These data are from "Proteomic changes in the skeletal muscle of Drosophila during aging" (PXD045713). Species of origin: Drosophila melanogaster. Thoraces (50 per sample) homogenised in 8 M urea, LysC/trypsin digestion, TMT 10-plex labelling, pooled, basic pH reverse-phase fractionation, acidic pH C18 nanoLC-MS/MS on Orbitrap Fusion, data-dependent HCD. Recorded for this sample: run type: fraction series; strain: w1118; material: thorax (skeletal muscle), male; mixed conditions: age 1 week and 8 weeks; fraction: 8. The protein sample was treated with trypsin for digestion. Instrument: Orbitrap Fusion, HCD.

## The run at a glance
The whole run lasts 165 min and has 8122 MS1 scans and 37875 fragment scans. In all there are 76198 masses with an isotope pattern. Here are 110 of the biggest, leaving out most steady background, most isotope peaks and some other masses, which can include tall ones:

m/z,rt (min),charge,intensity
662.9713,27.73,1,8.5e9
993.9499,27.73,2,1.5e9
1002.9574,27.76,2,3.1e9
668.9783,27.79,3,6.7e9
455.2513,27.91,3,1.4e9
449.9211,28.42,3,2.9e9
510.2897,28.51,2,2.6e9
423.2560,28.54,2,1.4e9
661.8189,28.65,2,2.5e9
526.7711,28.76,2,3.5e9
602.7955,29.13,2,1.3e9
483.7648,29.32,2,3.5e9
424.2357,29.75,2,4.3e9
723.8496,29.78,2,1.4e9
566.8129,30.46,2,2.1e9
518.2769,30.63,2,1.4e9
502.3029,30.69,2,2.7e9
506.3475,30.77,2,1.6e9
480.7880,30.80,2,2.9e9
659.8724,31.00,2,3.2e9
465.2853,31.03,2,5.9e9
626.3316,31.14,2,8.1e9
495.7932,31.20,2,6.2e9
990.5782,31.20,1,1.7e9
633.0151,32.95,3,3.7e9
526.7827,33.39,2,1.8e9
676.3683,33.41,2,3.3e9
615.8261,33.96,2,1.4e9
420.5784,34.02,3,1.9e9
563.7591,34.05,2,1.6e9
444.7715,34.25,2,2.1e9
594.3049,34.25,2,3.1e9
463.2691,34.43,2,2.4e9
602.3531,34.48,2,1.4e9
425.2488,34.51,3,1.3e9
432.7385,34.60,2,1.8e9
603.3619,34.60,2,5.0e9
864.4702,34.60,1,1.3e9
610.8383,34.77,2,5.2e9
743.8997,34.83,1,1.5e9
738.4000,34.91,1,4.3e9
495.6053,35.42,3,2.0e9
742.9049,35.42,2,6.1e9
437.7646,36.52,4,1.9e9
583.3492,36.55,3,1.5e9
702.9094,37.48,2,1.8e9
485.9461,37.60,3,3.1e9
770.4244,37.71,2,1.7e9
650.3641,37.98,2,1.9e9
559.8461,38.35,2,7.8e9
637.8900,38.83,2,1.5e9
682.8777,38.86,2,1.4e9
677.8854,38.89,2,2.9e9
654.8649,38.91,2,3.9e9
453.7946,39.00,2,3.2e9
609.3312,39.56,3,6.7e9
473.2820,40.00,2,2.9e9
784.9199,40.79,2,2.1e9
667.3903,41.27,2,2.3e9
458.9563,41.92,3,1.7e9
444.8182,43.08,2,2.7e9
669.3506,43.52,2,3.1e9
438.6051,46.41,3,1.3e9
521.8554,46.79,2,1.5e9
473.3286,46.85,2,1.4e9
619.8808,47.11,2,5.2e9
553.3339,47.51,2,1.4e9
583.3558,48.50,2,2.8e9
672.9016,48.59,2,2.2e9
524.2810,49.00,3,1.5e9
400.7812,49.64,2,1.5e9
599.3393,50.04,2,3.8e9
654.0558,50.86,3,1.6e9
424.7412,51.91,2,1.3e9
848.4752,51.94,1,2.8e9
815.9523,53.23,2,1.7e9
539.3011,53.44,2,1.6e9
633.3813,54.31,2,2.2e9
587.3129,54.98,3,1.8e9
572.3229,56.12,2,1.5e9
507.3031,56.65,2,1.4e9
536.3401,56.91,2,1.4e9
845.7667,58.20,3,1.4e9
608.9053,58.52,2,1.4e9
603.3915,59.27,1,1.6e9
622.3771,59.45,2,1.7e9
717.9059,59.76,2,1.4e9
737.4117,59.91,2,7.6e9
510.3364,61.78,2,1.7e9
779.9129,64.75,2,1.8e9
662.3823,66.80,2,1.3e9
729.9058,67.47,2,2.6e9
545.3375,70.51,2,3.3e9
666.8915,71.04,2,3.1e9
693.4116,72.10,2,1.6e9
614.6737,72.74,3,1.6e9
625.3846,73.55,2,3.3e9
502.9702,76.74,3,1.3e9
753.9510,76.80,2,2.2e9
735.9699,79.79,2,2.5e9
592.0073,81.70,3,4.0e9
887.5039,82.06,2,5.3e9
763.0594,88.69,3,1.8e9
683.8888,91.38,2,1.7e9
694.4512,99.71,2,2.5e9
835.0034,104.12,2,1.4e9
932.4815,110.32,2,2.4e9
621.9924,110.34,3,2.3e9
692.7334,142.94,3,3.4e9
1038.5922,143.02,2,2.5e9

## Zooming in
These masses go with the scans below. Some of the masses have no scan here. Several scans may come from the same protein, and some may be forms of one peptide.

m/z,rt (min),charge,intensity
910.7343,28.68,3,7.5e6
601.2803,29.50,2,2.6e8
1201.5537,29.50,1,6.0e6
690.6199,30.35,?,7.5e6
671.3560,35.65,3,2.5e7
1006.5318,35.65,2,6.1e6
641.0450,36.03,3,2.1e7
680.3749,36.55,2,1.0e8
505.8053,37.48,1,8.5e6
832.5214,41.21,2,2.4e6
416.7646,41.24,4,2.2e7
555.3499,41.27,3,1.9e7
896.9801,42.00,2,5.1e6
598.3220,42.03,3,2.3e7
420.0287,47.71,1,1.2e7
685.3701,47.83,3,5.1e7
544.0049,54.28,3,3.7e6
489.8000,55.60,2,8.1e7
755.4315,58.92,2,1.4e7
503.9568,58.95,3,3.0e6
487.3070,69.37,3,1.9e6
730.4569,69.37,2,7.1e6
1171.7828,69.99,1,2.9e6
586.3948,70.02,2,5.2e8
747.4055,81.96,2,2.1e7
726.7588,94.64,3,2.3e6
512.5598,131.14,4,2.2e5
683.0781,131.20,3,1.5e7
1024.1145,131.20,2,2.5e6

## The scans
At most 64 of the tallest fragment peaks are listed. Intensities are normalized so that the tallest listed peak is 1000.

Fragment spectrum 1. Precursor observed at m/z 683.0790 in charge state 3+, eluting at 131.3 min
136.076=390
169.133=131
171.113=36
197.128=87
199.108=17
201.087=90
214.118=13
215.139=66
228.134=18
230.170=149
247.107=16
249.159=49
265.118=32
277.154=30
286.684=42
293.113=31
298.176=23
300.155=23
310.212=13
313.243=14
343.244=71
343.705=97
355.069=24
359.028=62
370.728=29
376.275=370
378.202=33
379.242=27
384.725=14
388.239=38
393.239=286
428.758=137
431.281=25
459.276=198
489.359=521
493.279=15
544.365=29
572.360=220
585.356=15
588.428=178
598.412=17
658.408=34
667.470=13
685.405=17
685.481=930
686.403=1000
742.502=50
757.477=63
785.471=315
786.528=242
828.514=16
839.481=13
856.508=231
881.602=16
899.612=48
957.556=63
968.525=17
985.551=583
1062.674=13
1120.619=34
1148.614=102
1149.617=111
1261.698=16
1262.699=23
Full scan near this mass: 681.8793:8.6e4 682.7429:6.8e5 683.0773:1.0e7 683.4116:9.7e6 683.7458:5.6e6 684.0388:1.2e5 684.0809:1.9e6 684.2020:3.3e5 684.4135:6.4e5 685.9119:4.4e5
Fragment assignments: 136.076 = immonium Y, 169.133 = internal PV-CO, 171.113 = internal VA, 197.128 = internal PV, 199.108 = internal TP, 201.087 = internal AE, 214.118 = internal NV, 215.139 = internal LT, 228.134 = internal LN, 230.170 = tag ion, 249.159 = internal YL-CO, 265.118 = internal EY-CO, 277.154 = internal YL, 293.113 = internal EY, 298.176 = internal TPV, 300.155 = internal VAE, 310.212 = internal PVL, 343.244 = y4 2+, 376.275 = y1, 378.202 = internal YLT, 388.239 = b2, 431.281 = a3, 459.276 = b3, 489.359 = y2, 544.365 = a4, 572.360 = b4, 588.428 = y3, 658.408 = a5, 667.470 = y4-H2O, 685.481 = y4, 686.403 = b5, 757.477 = a6, 785.471 = b6, 786.528 = y5, 828.514 = a7, 839.481 = b7-NH3, 856.508 = b7, 881.602 = y6-H2O, 899.612 = y6, 957.556 = a8, 968.525 = b8-NH3, 985.551 = b8, 1062.674 = y7, 1120.619 = a9, 1148.614 = b9, 1149.617 = b9 isotope, 1261.698 = b10, 1262.699 = b10 isotope
Best match: [TMT6plex]-GTALNVAEYLTPVLK[TMT6plex] (99%)

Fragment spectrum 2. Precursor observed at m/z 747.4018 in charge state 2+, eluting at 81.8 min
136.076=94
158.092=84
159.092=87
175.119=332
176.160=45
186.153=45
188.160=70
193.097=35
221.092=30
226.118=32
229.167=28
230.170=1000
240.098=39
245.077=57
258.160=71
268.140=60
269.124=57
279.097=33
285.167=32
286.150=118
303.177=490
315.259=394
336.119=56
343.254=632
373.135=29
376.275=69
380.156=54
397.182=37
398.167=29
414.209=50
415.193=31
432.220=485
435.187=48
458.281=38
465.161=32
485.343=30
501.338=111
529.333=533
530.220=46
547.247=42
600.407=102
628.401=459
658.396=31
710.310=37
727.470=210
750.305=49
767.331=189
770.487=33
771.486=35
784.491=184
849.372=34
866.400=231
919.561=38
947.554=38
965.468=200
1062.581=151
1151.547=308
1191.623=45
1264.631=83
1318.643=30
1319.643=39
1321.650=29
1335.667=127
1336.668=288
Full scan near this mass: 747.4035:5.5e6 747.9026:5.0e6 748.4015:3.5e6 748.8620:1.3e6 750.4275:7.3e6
Fragment assignments: 136.076 = immonium Y, 158.092 = y1-NH3, 159.092 = immonium W, 175.119 = y1, 193.097 = internal GY-CO, 221.092 = internal GY, 230.170 = tag ion, 245.077 = internal DE, 279.097 = internal YD, 285.167 = y2-H2O, 286.150 = y2-NH3, 303.177 = y2, 315.259 = a1, 336.119 = internal GYD, 343.254 = b1, 373.135 = internal DEQ, 414.209 = y3-H2O, 415.193 = y3-NH3, 432.220 = y3, 435.187 = internal VGYD, 465.161 = internal GYDE, 501.338 = a2, 529.333 = b2, 530.220 = y4-NH3, 547.247 = y4, 600.407 = a3, 628.401 = b3, 710.310 = y5, 727.470 = b4, 750.305 = y6-NH3, 767.331 = y6, 784.491 = b5, 849.372 = y7-NH3, 866.400 = y7, 919.561 = a6, 947.554 = b6, 965.468 = y8, 1062.581 = b7, 1151.547 = y9, 1191.623 = b8
Best match: [TMT6plex]-LWVVGYDEQR (99%)

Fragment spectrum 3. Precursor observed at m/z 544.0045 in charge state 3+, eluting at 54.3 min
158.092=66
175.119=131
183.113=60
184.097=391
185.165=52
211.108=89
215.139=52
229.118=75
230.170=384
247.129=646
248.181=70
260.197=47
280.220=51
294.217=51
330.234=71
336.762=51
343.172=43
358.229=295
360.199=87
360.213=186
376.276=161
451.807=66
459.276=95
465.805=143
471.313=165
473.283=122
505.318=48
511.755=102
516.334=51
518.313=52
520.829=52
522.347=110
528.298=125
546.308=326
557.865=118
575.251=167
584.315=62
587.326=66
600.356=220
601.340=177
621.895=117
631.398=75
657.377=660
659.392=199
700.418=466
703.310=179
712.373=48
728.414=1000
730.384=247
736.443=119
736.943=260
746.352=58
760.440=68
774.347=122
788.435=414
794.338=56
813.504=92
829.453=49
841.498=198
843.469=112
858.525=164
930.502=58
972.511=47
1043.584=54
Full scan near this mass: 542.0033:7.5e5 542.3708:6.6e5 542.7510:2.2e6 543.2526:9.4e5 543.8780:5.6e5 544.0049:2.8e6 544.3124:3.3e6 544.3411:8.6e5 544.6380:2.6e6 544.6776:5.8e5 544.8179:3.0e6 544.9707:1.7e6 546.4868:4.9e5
Fragment assignments: 158.092 = y1-NH3, 175.119 = y1, 230.170 = tag ion, 294.217 = b1 2+, 465.805 = b4 2+, 522.347 = b5 2+, 557.865 = b6 2+, 587.326 = y6, 621.895 = b7 2+, 829.453 = y8, 930.502 = y9, 1043.584 = y10
Best match: [TMT6plex]-K[TMT6plex]LTELAQVGGR (90%)
Probable second peptide in the scan: [TMT6plex]-QTSIEIEQLNAR/3 at m/z 544.30, with 360.199 = y3, 459.276 = b2, 473.283 = y4, 546.308 = b3, 601.340 = y5, 659.392 = b4, 730.384 = y6, 788.435 = b5, 843.469 = y7, 972.511 = y8

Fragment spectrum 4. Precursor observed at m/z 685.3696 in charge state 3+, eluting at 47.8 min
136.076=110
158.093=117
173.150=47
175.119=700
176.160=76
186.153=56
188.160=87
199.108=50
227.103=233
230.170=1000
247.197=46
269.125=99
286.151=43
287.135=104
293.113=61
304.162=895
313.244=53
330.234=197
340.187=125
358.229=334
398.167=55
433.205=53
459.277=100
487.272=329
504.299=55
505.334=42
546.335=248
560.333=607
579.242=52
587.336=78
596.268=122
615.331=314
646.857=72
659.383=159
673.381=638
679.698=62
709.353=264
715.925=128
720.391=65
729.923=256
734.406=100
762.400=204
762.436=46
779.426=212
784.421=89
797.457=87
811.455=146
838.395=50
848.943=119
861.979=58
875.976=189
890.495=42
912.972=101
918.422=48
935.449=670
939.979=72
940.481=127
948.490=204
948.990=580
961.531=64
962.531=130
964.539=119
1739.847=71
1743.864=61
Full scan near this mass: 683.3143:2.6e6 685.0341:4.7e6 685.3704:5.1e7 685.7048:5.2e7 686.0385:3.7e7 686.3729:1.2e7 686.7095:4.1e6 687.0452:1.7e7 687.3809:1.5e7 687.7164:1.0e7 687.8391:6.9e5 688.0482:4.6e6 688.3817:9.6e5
Fragment assignments: 136.076 = immonium Y, 158.093 = y1-NH3, 175.119 = y1, 199.108 = internal PE-CO, 227.103 = internal PE, 230.170 = tag ion, 286.151 = y2-H2O, 287.135 = y2-NH3, 293.113 = internal YE, 304.162 = y2, 330.234 = a1, 340.187 = internal PEI, 358.229 = b1, 433.205 = y3, 459.277 = a2, 487.272 = b2, 505.334 = internal FK[TMT6plex], 560.333 = b5 2+, 579.242 = y4-NH3, 587.336 = a3, 596.268 = y4, 615.331 = b3, 646.857 = y8 2+, 673.381 = b7 2+, 679.698 = prec-NH3 3+, 709.353 = y5, 720.391 = y9 2+, 729.923 = b8 2+, 734.406 = a4, 762.400 = b4, 762.436 = internal EQFK[TMT6plex], 784.421 = y10 2+, 811.455 = b9 2+, 838.395 = y6, 848.943 = y11 2+, 875.976 = b10 2+, 918.422 = y7-NH3, 935.449 = y7
Best match: [TMT6plex]-QEQFK[TMT6plex]PEIYEER (99%)

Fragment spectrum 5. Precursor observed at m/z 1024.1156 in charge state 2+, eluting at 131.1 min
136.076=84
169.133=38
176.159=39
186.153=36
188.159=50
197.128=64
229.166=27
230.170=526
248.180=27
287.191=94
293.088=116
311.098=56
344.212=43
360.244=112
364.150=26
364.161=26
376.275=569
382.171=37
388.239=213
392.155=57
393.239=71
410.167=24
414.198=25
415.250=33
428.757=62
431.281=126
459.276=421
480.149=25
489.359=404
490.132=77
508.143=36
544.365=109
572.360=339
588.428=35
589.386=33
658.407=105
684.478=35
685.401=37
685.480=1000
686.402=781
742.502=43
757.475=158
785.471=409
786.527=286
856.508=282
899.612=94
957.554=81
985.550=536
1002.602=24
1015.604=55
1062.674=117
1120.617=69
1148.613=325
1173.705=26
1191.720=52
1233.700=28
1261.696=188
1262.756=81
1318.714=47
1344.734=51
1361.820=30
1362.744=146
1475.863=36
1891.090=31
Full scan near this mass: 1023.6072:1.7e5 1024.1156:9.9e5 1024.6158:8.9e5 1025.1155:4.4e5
The same neutral mass as scan 1, in a different charge state and at about the same time. Recurring here: scan 1's b10, y1, y2, y3, y4, y5, y6 and y7.
Fragment assignments: 136.076 = immonium Y, 169.133 = internal PV-CO, 197.128 = internal PV, 230.170 = tag ion, 287.191 = b1, 360.244 = a2, 364.150 = internal AEY, 376.275 = y1, 388.239 = b2, 414.198 = internal NVAE, 431.281 = a3, 459.276 = b3, 489.359 = y2, 544.365 = a4, 572.360 = b4, 588.428 = y3, 658.407 = a5, 685.480 = y4, 686.402 = b5, 757.475 = a6, 785.471 = b6, 786.527 = y5, 856.508 = b7, 899.612 = y6, 957.554 = a8, 985.550 = b8, 1015.604 = prec-NH3 2+, 1062.674 = y7, 1120.617 = a9, 1148.613 = b9, 1173.705 = y8-H2O, 1191.720 = y8, 1233.700 = a10, 1261.696 = b10, 1262.756 = y9, 1344.734 = b11-H2O, 1361.820 = y10, 1362.744 = b11, 1475.863 = y11
Best match: [TMT6plex]-GTALNVAEYLTPVLK[TMT6plex] (99%)

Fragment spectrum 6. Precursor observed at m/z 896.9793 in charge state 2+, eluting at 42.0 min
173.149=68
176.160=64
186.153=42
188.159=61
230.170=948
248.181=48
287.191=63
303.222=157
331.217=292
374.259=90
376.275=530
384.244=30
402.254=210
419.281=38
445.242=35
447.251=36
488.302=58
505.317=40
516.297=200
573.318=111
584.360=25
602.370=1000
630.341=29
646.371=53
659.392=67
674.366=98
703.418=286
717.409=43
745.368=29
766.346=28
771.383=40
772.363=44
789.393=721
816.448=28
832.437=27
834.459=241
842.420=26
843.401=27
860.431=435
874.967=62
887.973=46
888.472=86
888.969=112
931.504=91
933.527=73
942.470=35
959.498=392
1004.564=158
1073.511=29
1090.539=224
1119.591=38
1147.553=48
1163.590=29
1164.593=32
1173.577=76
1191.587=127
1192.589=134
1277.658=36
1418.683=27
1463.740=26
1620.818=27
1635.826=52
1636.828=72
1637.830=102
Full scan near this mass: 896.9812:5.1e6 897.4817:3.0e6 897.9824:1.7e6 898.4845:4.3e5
Fragment assignments: 230.170 = tag ion, 303.222 = a1, 331.217 = b1, 374.259 = a2, 376.275 = y1, 384.244 = b2-H2O, 402.254 = b2, 488.302 = a3, 505.317 = y2, 516.297 = b3, 573.318 = b4, 584.360 = y3-H2O, 602.370 = y3, 646.371 = a5, 674.366 = b5, 703.418 = y4, 771.383 = b6-H2O, 772.363 = b6-NH3, 789.393 = b6, 816.448 = y5-H2O, 832.437 = a7, 834.459 = y5, 842.420 = b7-H2O, 843.401 = b7-NH3, 860.431 = b7, 887.973 = prec-H2O 2+, 888.472 = prec-NH3 2+, 888.969 = prec-NH3 2+ isotope, 931.504 = a8, 933.527 = y6, 942.470 = b8-NH3, 959.498 = b8, 1004.564 = y7, 1073.511 = b9-NH3, 1090.539 = b9, 1119.591 = y8, 1163.590 = a10, 1164.593 = a10 isotope, 1173.577 = b10-H2O, 1191.587 = b10, 1192.589 = b10 isotope, 1277.658 = y10
Best match: [TMT6plex]-TANGTDAVMTPEK[TMT6plex] (99%)

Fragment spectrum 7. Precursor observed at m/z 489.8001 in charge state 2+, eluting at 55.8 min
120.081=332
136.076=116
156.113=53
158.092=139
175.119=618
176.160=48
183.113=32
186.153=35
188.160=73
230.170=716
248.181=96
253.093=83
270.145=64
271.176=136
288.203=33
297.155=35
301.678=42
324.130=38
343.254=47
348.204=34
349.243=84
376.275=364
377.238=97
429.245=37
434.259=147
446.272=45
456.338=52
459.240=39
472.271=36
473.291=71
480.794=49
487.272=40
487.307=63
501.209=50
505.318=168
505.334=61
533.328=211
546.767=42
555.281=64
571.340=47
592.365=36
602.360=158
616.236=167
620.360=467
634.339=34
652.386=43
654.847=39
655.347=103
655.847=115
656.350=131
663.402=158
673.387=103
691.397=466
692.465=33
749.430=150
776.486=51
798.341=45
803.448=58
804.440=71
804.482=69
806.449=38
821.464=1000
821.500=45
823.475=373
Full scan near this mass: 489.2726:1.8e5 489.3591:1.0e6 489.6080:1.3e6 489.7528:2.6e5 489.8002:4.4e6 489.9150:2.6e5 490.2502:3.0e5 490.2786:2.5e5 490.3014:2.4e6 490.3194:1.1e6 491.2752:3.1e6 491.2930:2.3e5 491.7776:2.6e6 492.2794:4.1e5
Fragment assignments: 120.081 = immonium F, 158.092 = y1-NH3, 175.119 = y1, 230.170 = tag ion, 271.176 = y2-NH3, 288.203 = y2, 349.243 = a1, 377.238 = b1, 429.245 = y4-NH3, 434.259 = b2, 446.272 = y4, 480.794 = prec-H2O 2+, 505.334 = a3, 533.328 = b3, 592.365 = a4, 602.360 = y6, 620.360 = b4, 663.402 = a5, 673.387 = b5-H2O, 691.397 = b5, 776.486 = a6, 804.482 = b6
Best match: [TMT6plex]-FGVSALR (98%)

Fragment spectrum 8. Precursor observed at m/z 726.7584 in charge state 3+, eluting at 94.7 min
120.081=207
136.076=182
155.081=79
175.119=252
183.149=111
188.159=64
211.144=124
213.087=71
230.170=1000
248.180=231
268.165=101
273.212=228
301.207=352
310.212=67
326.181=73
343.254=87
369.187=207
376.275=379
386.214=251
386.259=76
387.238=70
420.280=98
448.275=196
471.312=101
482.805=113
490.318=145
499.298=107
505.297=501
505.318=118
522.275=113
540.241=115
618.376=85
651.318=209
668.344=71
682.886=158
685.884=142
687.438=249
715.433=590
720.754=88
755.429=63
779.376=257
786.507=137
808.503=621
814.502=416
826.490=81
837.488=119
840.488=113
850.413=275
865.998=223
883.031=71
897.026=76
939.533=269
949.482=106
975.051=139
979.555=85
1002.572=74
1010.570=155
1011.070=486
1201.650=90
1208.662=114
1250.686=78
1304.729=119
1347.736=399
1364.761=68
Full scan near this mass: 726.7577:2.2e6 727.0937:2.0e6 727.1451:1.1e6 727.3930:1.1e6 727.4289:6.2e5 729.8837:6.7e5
Fragment assignments: 120.081 = immonium F, 155.081 = internal GP, 175.119 = y1, 183.149 = internal PL-CO, 211.144 = internal PL, 230.170 = tag ion, 268.165 = internal GPL, 273.212 = a1, 301.207 = b1, 310.212 = internal PLV, 369.187 = y4-NH3, 386.214 = y4, 420.280 = a2, 448.275 = b2, 482.805 = y9 2+, 499.298 = y5, 505.297 = b3, 682.886 = y13 2+, 685.884 = b11 2+, 687.438 = a5, 715.433 = b5, 720.754 = prec-H2O 3+, 786.507 = a6, 808.503 = y8, 814.502 = b6, 837.488 = y16 2+, 840.488 = b14 2+, 865.998 = y17 2+, 897.026 = b15 2+, 939.533 = y18 2+, 1002.572 = b18 2+, 1250.686 = y12-NH3, 1347.736 = y13-NH3, 1364.761 = y13
Best match: [TMT6plex]-AFGPLVPSSERPLVLPGGR (99%)

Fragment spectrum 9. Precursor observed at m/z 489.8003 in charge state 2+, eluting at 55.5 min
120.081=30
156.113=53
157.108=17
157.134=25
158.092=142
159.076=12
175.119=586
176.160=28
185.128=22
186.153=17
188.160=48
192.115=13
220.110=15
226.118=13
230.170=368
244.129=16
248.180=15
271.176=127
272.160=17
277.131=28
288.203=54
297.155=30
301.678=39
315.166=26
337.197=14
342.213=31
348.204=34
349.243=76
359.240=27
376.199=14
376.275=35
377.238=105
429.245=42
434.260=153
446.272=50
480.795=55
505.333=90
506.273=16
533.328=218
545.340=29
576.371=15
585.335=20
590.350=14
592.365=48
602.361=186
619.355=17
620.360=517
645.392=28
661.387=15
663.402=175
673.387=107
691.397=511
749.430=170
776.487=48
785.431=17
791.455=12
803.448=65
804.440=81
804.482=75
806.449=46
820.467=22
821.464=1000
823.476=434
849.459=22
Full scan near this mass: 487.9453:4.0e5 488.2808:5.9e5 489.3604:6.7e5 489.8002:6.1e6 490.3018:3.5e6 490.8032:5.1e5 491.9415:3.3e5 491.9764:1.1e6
Same precursor as scan 7 and at about the same time. Shared peaks include scan 7's b3, b4, b5, b6, y1, y2, y4 and y6.
Fragment assignments: 120.081 = immonium F, 157.108 = y1-H2O, 157.134 = internal AL-CO, 158.092 = y1-NH3, 159.076 = internal SA, 175.119 = y1, 185.128 = internal AL, 226.118 = internal GVS-H2O, 230.170 = tag ion, 244.129 = internal GVS, 271.176 = y2-NH3, 272.160 = internal SAL, 288.203 = y2, 315.166 = internal GVSA, 342.213 = y3-NH3, 349.243 = a1, 359.240 = y3, 377.238 = b1, 429.245 = y4-NH3, 434.260 = b2, 446.272 = y4, 480.795 = prec-H2O 2+, 505.333 = a3, 533.328 = b3, 545.340 = y5, 585.335 = y6-NH3, 592.365 = a4, 602.361 = y6, 620.360 = b4, 663.402 = a5, 673.387 = b5-H2O, 691.397 = b5, 776.487 = a6, 804.482 = b6
Best match: [TMT6plex]-FGVSALR (99%)

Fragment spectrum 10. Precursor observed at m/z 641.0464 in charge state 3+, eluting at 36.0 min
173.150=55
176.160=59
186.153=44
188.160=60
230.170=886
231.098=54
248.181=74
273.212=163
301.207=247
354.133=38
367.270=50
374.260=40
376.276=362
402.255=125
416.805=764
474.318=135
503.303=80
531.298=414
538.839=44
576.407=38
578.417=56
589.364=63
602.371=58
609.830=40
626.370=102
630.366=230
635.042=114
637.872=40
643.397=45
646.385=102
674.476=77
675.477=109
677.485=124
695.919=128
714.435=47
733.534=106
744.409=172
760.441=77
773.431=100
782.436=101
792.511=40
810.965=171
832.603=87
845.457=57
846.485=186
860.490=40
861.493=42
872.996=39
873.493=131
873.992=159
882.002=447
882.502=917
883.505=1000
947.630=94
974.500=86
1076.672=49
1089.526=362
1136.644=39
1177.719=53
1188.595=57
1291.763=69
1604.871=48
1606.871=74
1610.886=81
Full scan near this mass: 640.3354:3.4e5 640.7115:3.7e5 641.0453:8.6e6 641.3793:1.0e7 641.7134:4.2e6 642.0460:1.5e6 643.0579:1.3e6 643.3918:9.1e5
Fragment assignments: 230.170 = tag ion, 231.098 = internal TE, 273.212 = a1, 301.207 = b1, 367.270 = y2 2+, 374.260 = a2, 376.276 = y1, 402.255 = b2, 416.805 = y3 2+, 474.318 = y4 2+, 503.303 = a3, 531.298 = b3, 538.839 = y5 2+, 589.364 = y6 2+, 602.371 = a4, 630.366 = b4, 635.042 = prec-H2O 3+, 637.872 = y7-NH3 2+, 646.385 = y7 2+, 695.919 = y8 2+, 733.534 = y2, 744.409 = b5, 760.441 = y9 2+, 773.431 = b10 2+, 810.965 = y10 2+, 832.603 = y3, 845.457 = b6, 947.630 = y4, 974.500 = b7, 1076.672 = y5, 1089.526 = b8, 1177.719 = y6, 1188.595 = b9, 1291.763 = y7
Best match: [TMT6plex]-ATEVNTEDVK[TMT6plex]K[TMT6plex] (99%)

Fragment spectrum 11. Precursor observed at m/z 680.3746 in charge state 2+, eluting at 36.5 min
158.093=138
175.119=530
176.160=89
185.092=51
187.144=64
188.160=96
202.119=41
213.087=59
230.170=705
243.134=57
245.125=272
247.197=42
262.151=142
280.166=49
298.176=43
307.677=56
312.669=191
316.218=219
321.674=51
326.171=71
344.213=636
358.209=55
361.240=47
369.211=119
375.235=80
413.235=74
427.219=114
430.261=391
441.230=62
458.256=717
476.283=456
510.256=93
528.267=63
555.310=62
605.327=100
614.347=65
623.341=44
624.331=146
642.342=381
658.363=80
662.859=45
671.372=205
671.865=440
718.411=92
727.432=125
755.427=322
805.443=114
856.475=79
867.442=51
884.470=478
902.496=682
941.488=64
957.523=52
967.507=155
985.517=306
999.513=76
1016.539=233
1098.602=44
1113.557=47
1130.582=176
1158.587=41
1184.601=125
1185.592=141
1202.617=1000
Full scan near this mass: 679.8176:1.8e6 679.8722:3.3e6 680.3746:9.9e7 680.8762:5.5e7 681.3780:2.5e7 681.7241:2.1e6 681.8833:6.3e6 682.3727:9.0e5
Fragment assignments: 158.093 = y1-NH3, 175.119 = y1, 185.092 = internal PS, 230.170 = tag ion, 243.134 = internal LE, 245.125 = y2-NH3, 262.151 = y2, 280.166 = internal PSL-H2O, 298.176 = internal PSL, 316.218 = a1, 344.213 = b1, 358.209 = y3-NH3, 375.235 = y3, 427.219 = internal PSLE, 430.261 = a2, 441.230 = b2-NH3, 458.256 = b2, 476.283 = y4, 528.267 = internal PSLET, 555.310 = b3, 605.327 = y5, 614.347 = a4, 624.331 = b4-H2O, 642.342 = b4, 671.372 = prec-H2O 2+, 671.865 = prec-NH3 2+, 718.411 = y6, 727.432 = a5, 755.427 = b5, 805.443 = y7, 856.475 = a6, 867.442 = b6-NH3, 884.470 = b6, 902.496 = y8, 957.523 = a7, 967.507 = b7-H2O, 985.517 = b7, 999.513 = y9-NH3, 1016.539 = y9, 1098.602 = b8
Best match: [TMT6plex]-NNPSLETISR (99%)

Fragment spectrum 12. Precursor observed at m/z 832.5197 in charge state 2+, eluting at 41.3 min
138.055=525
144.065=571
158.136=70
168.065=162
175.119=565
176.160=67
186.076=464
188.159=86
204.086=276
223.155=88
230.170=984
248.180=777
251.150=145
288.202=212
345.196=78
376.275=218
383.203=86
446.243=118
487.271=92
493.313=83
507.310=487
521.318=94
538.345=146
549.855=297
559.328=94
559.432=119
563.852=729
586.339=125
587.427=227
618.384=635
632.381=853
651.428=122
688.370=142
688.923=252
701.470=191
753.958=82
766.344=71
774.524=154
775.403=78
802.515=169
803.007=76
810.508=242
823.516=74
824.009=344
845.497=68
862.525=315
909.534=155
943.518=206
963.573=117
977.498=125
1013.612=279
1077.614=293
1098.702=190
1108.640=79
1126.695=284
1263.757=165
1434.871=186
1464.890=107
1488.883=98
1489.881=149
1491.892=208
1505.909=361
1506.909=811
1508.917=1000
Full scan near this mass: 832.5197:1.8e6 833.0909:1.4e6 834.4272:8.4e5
Fragment assignments: 175.119 = y1, 230.170 = tag ion, 288.202 = y2, 507.310 = b5 2+, 521.318 = y4-NH3, 538.345 = y4, 559.432 = a1, 563.852 = b6 2+, 587.427 = b1, 632.381 = b7 2+, 651.428 = y5, 688.923 = b8 2+, 701.470 = b2, 774.524 = a3, 802.515 = b3, 823.516 = prec-H2O 2+, 824.009 = prec-NH3 2+, 845.497 = y7-NH3, 862.525 = y7, 963.573 = y8, 1013.612 = b5, 1077.614 = y9, 1098.702 = a6, 1126.695 = b6, 1263.757 = b7
Best match: [TMT6plex]-K[TMT6plex]NTPNLHILR (99%)

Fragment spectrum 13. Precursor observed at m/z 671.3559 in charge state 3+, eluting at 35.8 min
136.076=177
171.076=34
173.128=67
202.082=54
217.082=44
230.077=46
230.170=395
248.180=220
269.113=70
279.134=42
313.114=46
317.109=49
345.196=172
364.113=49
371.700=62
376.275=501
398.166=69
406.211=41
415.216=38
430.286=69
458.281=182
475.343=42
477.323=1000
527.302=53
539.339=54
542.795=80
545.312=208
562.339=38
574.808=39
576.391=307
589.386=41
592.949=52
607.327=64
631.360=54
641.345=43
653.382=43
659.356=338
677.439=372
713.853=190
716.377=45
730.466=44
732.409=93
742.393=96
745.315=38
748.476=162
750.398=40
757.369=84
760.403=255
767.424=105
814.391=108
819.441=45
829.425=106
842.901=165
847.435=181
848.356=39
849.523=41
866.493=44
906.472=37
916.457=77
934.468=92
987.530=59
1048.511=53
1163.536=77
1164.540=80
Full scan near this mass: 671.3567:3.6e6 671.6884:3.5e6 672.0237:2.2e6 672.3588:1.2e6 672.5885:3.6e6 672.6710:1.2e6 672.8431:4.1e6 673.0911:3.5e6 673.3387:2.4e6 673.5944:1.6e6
Fragment assignments: 202.082 = internal SN, 217.082 = internal DT, 230.077 = internal ND, 230.170 = tag ion, 317.109 = internal SND, 345.196 = b1, 376.275 = y1, 430.286 = a2, 458.281 = b2, 477.323 = y2, 527.302 = b3-H2O, 545.312 = b3, 574.808 = y9-NH3 2+, 576.391 = y3, 631.360 = a4, 641.345 = b4-H2O, 659.356 = b4, 677.439 = y4, 730.466 = y5-H2O, 732.409 = a5, 742.393 = b5-H2O, 748.476 = y5, 760.403 = b5, 819.441 = a6, 829.425 = b6-H2O, 847.435 = b6, 849.523 = y6, 906.472 = a7, 916.457 = b7-H2O, 934.468 = b7, 1048.511 = b8, 1163.536 = b9, 1164.540 = b9 isotope
Best match: [TMT6plex]-DISNTSSNDTATVTK[TMT6plex] (99%)

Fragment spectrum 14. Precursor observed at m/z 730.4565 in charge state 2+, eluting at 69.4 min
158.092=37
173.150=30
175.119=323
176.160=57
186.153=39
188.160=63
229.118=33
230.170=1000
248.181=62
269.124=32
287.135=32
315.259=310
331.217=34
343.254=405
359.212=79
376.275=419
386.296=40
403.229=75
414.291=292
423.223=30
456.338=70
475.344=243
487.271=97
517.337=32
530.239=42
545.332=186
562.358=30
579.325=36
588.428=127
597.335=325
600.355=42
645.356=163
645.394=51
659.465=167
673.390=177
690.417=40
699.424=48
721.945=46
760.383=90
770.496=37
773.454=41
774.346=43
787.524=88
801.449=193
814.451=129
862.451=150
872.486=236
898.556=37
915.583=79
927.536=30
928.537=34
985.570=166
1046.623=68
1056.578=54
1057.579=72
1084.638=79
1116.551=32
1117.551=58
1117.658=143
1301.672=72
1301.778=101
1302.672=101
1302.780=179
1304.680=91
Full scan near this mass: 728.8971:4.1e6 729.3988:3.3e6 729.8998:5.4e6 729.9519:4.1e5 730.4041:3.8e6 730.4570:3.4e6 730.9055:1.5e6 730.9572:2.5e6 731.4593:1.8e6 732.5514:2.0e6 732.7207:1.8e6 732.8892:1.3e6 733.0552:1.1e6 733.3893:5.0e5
Fragment assignments: 230.170 = tag ion, 315.259 = a1, 343.254 = b1, 376.275 = y1, 386.296 = a2, 414.291 = b2, 475.344 = y2, 517.337 = a3, 545.332 = b3, 588.428 = y3, 645.394 = a4, 659.465 = y4, 673.390 = b4, 721.945 = prec-NH3 2+, 770.496 = y5-NH3, 773.454 = a5, 787.524 = y5, 801.449 = b5, 872.486 = b6, 898.556 = y6-NH3, 915.583 = y6, 985.570 = b7, 1046.623 = y7, 1084.638 = b8, 1117.658 = y8
Best match: [TMT6plex]-IAMQQAIVK[TMT6plex] (99%)
Probable second peptide in the scan: [TMT6plex]-LLQDDLEVER/2 at m/z 729.90, with 175.119 = y1, 403.229 = y3, 456.338 = b2, 645.356 = y5, 699.424 = b4, 760.383 = y6, 814.451 = b5, 927.536 = b6, 1056.578 = b7, 1116.551 = y9

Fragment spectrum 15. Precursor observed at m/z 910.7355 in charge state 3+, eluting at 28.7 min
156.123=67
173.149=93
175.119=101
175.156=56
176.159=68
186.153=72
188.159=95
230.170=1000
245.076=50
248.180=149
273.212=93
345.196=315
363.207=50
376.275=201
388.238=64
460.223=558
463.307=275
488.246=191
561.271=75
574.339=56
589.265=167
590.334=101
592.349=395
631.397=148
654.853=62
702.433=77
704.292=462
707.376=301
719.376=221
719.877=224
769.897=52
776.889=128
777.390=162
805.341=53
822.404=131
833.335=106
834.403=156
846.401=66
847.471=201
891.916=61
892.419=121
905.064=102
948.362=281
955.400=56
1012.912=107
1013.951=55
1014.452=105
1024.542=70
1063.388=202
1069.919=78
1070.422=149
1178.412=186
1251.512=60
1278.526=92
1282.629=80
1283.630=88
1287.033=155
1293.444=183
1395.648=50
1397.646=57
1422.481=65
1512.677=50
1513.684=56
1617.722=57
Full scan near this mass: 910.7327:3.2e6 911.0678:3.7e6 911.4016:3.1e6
Fragment assignments: 230.170 = tag ion, 245.076 = internal DE, 345.196 = b1, 376.275 = y1, 460.223 = b2, 463.307 = y2, 561.271 = a3, 574.339 = y3-H2O, 589.265 = b3, 590.334 = y6 2+, 592.349 = y3, 654.853 = y7 2+, 704.292 = b4, 707.376 = y4, 719.376 = y8 2+, 719.877 = y8 2+ isotope, 776.889 = y9 2+, 777.390 = y9 2+ isotope, 805.341 = a5, 822.404 = y5, 833.335 = b5, 834.403 = y10 2+, 891.916 = y11 2+, 892.419 = y11 2+ isotope, 905.064 = prec-NH3 3+, 948.362 = b6, 1013.951 = y13 2+, 1014.452 = y13 2+ isotope, 1063.388 = b7, 1069.919 = b14 2+, 1070.422 = b14 2+ isotope, 1178.412 = b8, 1293.444 = b9, 1422.481 = b10
Best match: [TMT6plex]-DDEDEDDDDEEK[TMT6plex]DDESK[TMT6plex] (99%)

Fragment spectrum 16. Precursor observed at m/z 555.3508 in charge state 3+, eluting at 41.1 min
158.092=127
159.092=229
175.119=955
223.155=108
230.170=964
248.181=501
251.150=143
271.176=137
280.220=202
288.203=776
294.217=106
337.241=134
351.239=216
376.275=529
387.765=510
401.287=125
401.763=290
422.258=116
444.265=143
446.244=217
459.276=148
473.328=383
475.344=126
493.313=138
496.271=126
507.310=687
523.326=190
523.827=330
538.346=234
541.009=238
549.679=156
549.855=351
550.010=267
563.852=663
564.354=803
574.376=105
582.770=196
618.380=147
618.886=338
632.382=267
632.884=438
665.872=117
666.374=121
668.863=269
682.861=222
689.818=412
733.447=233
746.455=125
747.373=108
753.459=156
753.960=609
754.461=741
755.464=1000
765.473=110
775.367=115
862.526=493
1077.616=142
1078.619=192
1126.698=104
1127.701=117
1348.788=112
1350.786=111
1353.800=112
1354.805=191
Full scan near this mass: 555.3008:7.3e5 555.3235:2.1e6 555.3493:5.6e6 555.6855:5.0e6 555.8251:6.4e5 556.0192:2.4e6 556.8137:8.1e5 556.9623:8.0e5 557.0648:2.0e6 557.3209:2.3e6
Same neutral mass as scan 12, at another charge and at about the same time. The peaks in common include scan 12's b6, b6 2+, b7 2+, y1, y2, y4, y7 and y9.
Fragment assignments: 158.092 = y1-NH3, 175.119 = y1, 230.170 = tag ion, 271.176 = y2-NH3, 288.203 = y2, 294.217 = b1 2+, 351.239 = b2 2+, 401.287 = y3, 401.763 = b3 2+, 507.310 = b5 2+, 538.346 = y4, 549.679 = prec-NH3 3+, 550.010 = prec-NH3 3+ isotope, 563.852 = b6 2+, 564.354 = b6 2+ isotope, 632.382 = b7 2+, 765.473 = y6, 862.526 = y7, 1077.616 = y9, 1126.698 = b6, 1127.701 = b6 isotope
Best match: [TMT6plex]-K[TMT6plex]NTPNLHILR (99%)

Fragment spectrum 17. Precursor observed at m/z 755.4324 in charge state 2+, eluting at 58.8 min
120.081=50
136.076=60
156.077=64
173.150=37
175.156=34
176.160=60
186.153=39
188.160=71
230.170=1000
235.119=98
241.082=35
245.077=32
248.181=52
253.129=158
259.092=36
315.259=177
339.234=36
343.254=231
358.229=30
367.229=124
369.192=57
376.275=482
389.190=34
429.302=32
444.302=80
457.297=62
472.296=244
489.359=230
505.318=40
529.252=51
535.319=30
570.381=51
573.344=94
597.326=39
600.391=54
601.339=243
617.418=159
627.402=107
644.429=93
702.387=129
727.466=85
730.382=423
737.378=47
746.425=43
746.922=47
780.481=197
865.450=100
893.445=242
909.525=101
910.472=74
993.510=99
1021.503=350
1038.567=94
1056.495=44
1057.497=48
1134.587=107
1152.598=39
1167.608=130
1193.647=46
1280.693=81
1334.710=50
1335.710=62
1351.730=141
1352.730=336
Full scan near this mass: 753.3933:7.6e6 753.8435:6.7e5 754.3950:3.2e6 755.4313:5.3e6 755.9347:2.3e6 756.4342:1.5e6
Fragment assignments: 136.076 = immonium Y, 230.170 = tag ion, 241.082 = internal EE-H2O, 259.092 = internal EE, 315.259 = a1, 343.254 = b1, 376.275 = y1, 444.302 = a2, 472.296 = b2, 489.359 = y2, 573.344 = a3, 600.391 = y3-NH3, 601.339 = b3, 617.418 = y3, 702.387 = a4, 730.382 = b4, 746.425 = prec-H2O 2+, 746.922 = prec-NH3 2+, 780.481 = y4, 865.450 = a5, 893.445 = b5, 909.525 = y5, 993.510 = a6, 1021.503 = b6, 1038.567 = y6, 1134.587 = b7, 1167.608 = y7
Best match: [TMT6plex]-LEEEYQLK[TMT6plex] (99%)

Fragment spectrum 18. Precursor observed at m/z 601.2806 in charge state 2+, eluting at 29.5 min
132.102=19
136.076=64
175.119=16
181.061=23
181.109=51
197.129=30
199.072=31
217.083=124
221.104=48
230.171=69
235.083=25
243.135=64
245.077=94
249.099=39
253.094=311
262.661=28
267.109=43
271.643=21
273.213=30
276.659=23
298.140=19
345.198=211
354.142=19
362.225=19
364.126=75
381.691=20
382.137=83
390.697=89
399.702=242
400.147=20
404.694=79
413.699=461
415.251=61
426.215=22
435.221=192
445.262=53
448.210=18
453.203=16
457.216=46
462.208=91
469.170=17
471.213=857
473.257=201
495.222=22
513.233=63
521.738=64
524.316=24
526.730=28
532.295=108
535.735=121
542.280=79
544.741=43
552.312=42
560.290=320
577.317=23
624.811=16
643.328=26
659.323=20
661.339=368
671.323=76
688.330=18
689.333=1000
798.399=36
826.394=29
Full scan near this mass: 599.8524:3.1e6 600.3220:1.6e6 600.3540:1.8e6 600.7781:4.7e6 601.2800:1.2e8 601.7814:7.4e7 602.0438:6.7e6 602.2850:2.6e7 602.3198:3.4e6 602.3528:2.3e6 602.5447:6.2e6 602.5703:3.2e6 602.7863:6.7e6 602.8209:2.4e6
Fragment assignments: 132.102 = y1, 199.072 = internal SE-H2O, 217.083 = internal SE, 230.171 = tag ion, 243.135 = y2-H2O, 245.077 = internal DE, 249.099 = internal EH-H2O, 253.094 = internal HD, 267.109 = internal EH, 345.198 = b1, 354.142 = internal SEH, 364.126 = internal EHD-H2O, 382.137 = internal EHD, 404.694 = b5-H2O 2+, 413.699 = b5 2+, 445.262 = a2, 462.208 = b6-H2O 2+, 469.170 = internal SEHD, 471.213 = b6 2+, 473.257 = b2, 495.222 = y4-H2O, 513.233 = y4, 526.730 = b7-H2O 2+, 532.295 = a3, 535.735 = b7 2+, 542.280 = b3-H2O, 560.290 = b3, 661.339 = a4, 671.323 = b4-H2O, 689.333 = b4, 798.399 = a5, 826.394 = b5
Best match: [TMT6plex]-DQSEHDEL (99%)

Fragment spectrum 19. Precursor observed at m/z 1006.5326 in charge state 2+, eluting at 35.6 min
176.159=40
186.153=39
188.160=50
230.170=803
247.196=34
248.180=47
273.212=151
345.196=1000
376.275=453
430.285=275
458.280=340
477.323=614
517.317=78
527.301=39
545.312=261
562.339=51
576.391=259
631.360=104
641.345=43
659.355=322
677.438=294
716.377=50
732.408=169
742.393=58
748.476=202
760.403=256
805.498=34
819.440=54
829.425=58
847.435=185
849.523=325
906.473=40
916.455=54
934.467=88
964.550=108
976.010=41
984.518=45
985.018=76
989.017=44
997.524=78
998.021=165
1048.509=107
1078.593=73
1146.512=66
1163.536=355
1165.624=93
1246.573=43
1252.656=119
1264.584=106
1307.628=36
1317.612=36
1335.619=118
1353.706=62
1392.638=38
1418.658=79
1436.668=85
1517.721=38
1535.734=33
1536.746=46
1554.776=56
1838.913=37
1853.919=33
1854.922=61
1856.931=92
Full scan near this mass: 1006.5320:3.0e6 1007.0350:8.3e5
Same neutral mass as scan 13, at another charge and at about the same time. Recurring here: that scan's b8, b9, y1, y2, y3, y4, y5 and y6.
Fragment assignments: 230.170 = tag ion, 345.196 = b1, 376.275 = y1, 430.285 = a2, 458.280 = b2, 477.323 = y2, 517.317 = a3, 527.301 = b3-H2O, 545.312 = b3, 576.391 = y3, 631.360 = a4, 641.345 = b4-H2O, 659.355 = b4, 677.438 = y4, 732.408 = a5, 742.393 = b5-H2O, 748.476 = y5, 760.403 = b5, 819.440 = a6, 829.425 = b6-H2O, 847.435 = b6, 849.523 = y6, 906.473 = a7, 916.455 = b7-H2O, 934.467 = b7, 964.550 = y7, 997.524 = prec-H2O 2+, 998.021 = prec-NH3 2+, 1048.509 = b8, 1078.593 = y8, 1146.512 = b9-NH3, 1163.536 = b9, 1165.624 = y9, 1246.573 = b10-H2O, 1252.656 = y10, 1264.584 = b10, 1307.628 = a11, 1317.612 = b11-H2O, 1335.619 = b11, 1353.706 = y11, 1418.658 = b12-H2O, 1436.668 = b12, 1517.721 = b13-H2O, 1535.734 = b13, 1536.746 = b13 isotope, 1554.776 = y13
Best match: [TMT6plex]-DISNTSSNDTATVTK[TMT6plex] (99%)

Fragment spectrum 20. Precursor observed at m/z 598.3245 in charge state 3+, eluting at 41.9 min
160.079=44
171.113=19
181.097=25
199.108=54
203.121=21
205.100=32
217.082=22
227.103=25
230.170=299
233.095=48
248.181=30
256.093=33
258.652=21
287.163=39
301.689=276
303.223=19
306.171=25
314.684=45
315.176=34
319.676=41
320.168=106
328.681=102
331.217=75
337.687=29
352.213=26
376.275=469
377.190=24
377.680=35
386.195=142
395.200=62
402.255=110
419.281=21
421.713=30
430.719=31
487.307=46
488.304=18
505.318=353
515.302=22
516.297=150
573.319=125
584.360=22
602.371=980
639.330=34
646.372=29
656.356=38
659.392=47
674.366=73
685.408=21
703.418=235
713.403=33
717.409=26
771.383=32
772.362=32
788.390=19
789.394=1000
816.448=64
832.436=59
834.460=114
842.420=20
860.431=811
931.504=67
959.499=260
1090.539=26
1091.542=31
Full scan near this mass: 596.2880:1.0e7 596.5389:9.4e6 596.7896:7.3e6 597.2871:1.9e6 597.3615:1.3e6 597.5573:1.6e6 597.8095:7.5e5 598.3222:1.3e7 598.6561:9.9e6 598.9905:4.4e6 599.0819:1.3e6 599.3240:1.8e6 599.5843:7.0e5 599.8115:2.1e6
Same neutral mass as scan 6, in a different charge state and at about the same time. The peaks in common include scan 6's b7, b8, b9, y1, y2, y3, y4 and y5.
Fragment assignments: 171.113 = internal AV, 181.097 = internal TP-H2O, 199.108 = internal TP, 205.100 = internal MT-CO, 217.082 = internal TD, 227.103 = internal PE, 230.170 = tag ion, 233.095 = internal MT, 301.689 = y3 2+, 303.223 = a1, 331.217 = b1, 352.213 = y4 2+, 376.275 = y1, 402.255 = b2, 487.307 = y2-H2O, 488.304 = a3, 505.318 = y2, 516.297 = b3, 573.319 = b4, 584.360 = y3-H2O, 602.371 = y3, 639.330 = y10 2+, 646.372 = a5, 656.356 = b5-H2O, 674.366 = b5, 685.408 = y4-H2O, 703.418 = y4, 771.383 = b6-H2O, 772.362 = b6-NH3, 789.394 = b6, 816.448 = y5-H2O, 832.436 = a7, 834.460 = y5, 842.420 = b7-H2O, 860.431 = b7, 931.504 = a8, 959.499 = b8, 1090.539 = b9, 1091.542 = b9 isotope
Best match: [TMT6plex]-TANGTDAVMTPEK[TMT6plex] (99%)

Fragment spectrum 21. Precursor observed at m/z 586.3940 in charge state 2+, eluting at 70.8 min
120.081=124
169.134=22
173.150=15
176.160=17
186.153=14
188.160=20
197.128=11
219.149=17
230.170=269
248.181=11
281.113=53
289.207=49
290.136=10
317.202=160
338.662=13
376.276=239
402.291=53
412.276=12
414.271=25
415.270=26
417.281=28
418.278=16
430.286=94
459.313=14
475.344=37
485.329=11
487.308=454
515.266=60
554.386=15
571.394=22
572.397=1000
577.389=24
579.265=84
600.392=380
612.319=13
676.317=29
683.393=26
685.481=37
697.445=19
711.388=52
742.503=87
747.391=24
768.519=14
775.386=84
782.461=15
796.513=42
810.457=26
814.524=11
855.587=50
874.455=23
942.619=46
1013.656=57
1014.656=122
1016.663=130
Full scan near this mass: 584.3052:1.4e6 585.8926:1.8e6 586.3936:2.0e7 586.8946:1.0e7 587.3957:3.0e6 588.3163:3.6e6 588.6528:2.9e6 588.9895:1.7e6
Fragment assignments: 169.134 = internal PV-CO, 197.128 = internal PV, 230.170 = tag ion, 289.207 = a1, 317.202 = b1, 376.276 = y1, 402.291 = a2, 412.276 = b2-H2O, 430.286 = b2, 459.313 = a3, 475.344 = y2, 487.308 = b3, 554.386 = y3-H2O, 572.397 = y3, 577.389 = prec-H2O 2+, 600.392 = b4, 685.481 = y4, 697.445 = b5, 742.503 = y5, 768.519 = a6, 796.513 = b6, 855.587 = y6
Best match: [TMT6plex]-SLGIPVK[TMT6plex] (99%)

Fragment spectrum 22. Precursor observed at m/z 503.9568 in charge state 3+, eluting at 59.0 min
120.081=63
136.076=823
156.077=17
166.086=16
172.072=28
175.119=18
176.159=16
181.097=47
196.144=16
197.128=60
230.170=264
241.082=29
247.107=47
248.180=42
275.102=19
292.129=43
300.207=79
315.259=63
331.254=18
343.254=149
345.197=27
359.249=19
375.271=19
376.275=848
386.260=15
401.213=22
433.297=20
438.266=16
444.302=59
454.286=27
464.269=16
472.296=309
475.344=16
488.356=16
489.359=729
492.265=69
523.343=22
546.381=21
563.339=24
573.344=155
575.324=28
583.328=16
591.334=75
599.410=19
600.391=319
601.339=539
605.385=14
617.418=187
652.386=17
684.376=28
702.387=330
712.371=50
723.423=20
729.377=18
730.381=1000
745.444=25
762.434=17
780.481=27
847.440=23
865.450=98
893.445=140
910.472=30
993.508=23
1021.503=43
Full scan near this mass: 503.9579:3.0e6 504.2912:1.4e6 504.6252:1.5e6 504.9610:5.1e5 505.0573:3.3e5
Same neutral mass as scan 17, at another charge and at about the same time. The peaks in common include scan 17's b3, b4, b5, b6, y1, y2, y3 and y4.
Fragment assignments: 136.076 = immonium Y, 230.170 = tag ion, 292.129 = internal YQ, 315.259 = a1, 343.254 = b1, 359.249 = y1-NH3, 376.275 = y1, 444.302 = a2, 454.286 = b2-H2O, 472.296 = b2, 489.359 = y2, 573.344 = a3, 583.328 = b3-H2O, 599.410 = y3-H2O, 600.391 = y3-NH3, 601.339 = b3, 617.418 = y3, 702.387 = a4, 712.371 = b4-H2O, 730.381 = b4, 780.481 = y4, 865.450 = a5, 893.445 = b5, 993.508 = a6, 1021.503 = b6
Best match: [TMT6plex]-LEEEYQLK[TMT6plex] (99%)

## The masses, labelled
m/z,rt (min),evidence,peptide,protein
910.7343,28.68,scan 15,[TMT6plex]-DDEDEDDDDEEK[TMT6plex]DDESK[TMT6plex],Calr
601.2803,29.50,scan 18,[TMT6plex]-DQSEHDEL,Calr
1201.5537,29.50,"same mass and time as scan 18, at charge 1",[TMT6plex]-DQSEHDEL,Calr
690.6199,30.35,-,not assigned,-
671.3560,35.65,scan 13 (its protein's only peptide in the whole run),[TMT6plex]-DISNTSSNDTATVTK[TMT6plex],CanA1 (rests on one peptide)
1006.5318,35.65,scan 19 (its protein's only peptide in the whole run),[TMT6plex]-DISNTSSNDTATVTK[TMT6plex],CanA1 (rests on one peptide)
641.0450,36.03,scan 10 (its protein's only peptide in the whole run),[TMT6plex]-ATEVNTEDVK[TMT6plex]K[TMT6plex],rept (rests on one peptide)
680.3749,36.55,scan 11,[TMT6plex]-NNPSLETISR,Acp36DE
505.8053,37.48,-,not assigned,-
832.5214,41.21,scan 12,[TMT6plex]-K[TMT6plex]NTPNLHILR,GH11762p (Q9VY05)
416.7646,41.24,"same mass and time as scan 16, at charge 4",[TMT6plex]-K[TMT6plex]NTPNLHILR,GH11762p (Q9VY05)
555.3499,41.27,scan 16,[TMT6plex]-K[TMT6plex]NTPNLHILR,GH11762p (Q9VY05)
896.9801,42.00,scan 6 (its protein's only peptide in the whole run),[TMT6plex]-TANGTDAVMTPEK[TMT6plex],Dlic (rests on one peptide)
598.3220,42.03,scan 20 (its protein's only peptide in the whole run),[TMT6plex]-TANGTDAVMTPEK[TMT6plex],Dlic (rests on one peptide)
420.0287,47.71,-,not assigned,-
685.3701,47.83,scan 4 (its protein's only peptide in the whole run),[TMT6plex]-QEQFK[TMT6plex]PEIYEER,Peptide deformylase (Q4V5F8) (rests on one peptide)
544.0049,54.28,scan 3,[TMT6plex]-K[TMT6plex]LTELAQVGGR,c11.1
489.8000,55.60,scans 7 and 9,[TMT6plex]-FGVSALR,Acp36DE
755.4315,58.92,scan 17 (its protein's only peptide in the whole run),[TMT6plex]-LEEEYQLK[TMT6plex],GM08665p (Q8T3M6) (rests on one peptide)
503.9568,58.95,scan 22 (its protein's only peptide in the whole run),[TMT6plex]-LEEEYQLK[TMT6plex],GM08665p (Q8T3M6) (rests on one peptide)
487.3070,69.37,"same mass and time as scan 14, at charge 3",[TMT6plex]-IAMQQAIVK[TMT6plex],c11.1
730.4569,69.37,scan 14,[TMT6plex]-IAMQQAIVK[TMT6plex],c11.1
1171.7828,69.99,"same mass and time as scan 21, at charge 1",[TMT6plex]-SLGIPVK[TMT6plex],GH11762p (Q9VY05)
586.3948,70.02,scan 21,[TMT6plex]-SLGIPVK[TMT6plex],GH11762p (Q9VY05)
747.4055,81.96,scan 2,[TMT6plex]-LWVVGYDEQR,Atg3
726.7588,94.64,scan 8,[TMT6plex]-AFGPLVPSSERPLVLPGGR,Zasp67
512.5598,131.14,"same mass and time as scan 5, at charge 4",[TMT6plex]-GTALNVAEYLTPVLK[TMT6plex],Atg3
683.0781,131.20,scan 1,[TMT6plex]-GTALNVAEYLTPVLK[TMT6plex],Atg3
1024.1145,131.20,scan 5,[TMT6plex]-GTALNVAEYLTPVLK[TMT6plex],Atg3

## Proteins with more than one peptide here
- Scans 1, 2 and 5: 2 peptides of Ubiquitin-like-conjugating enzyme ATG3 (Atg3, Q9VVS6). These scans cover residues 10-24 and 230-239 of its 330 residues.
- Scans 3 and 14: 2 peptides of C11.1, isoform A (c11.1, Q9W350). These scans cover residues 71-79 and 777-787 of its 1742 residues.
- Scans 7, 9 and 11: 2 peptides of Accessory gland protein Acp36DE (Acp36DE, Q9V3R1). These scans cover residues 153-159 and 163-172 of its 912 residues.
- Scans 12, 16 and 21: 2 peptides of GH11762p (Dmel\CG9512, Q9VY05). These scans cover residues 263-272 and 334-340 of its 623 residues.
- Scans 15 and 18: 2 peptides of Calreticulin (Calr, P29413). These scans cover residues 379-395 and 399-406 of its 406 residues.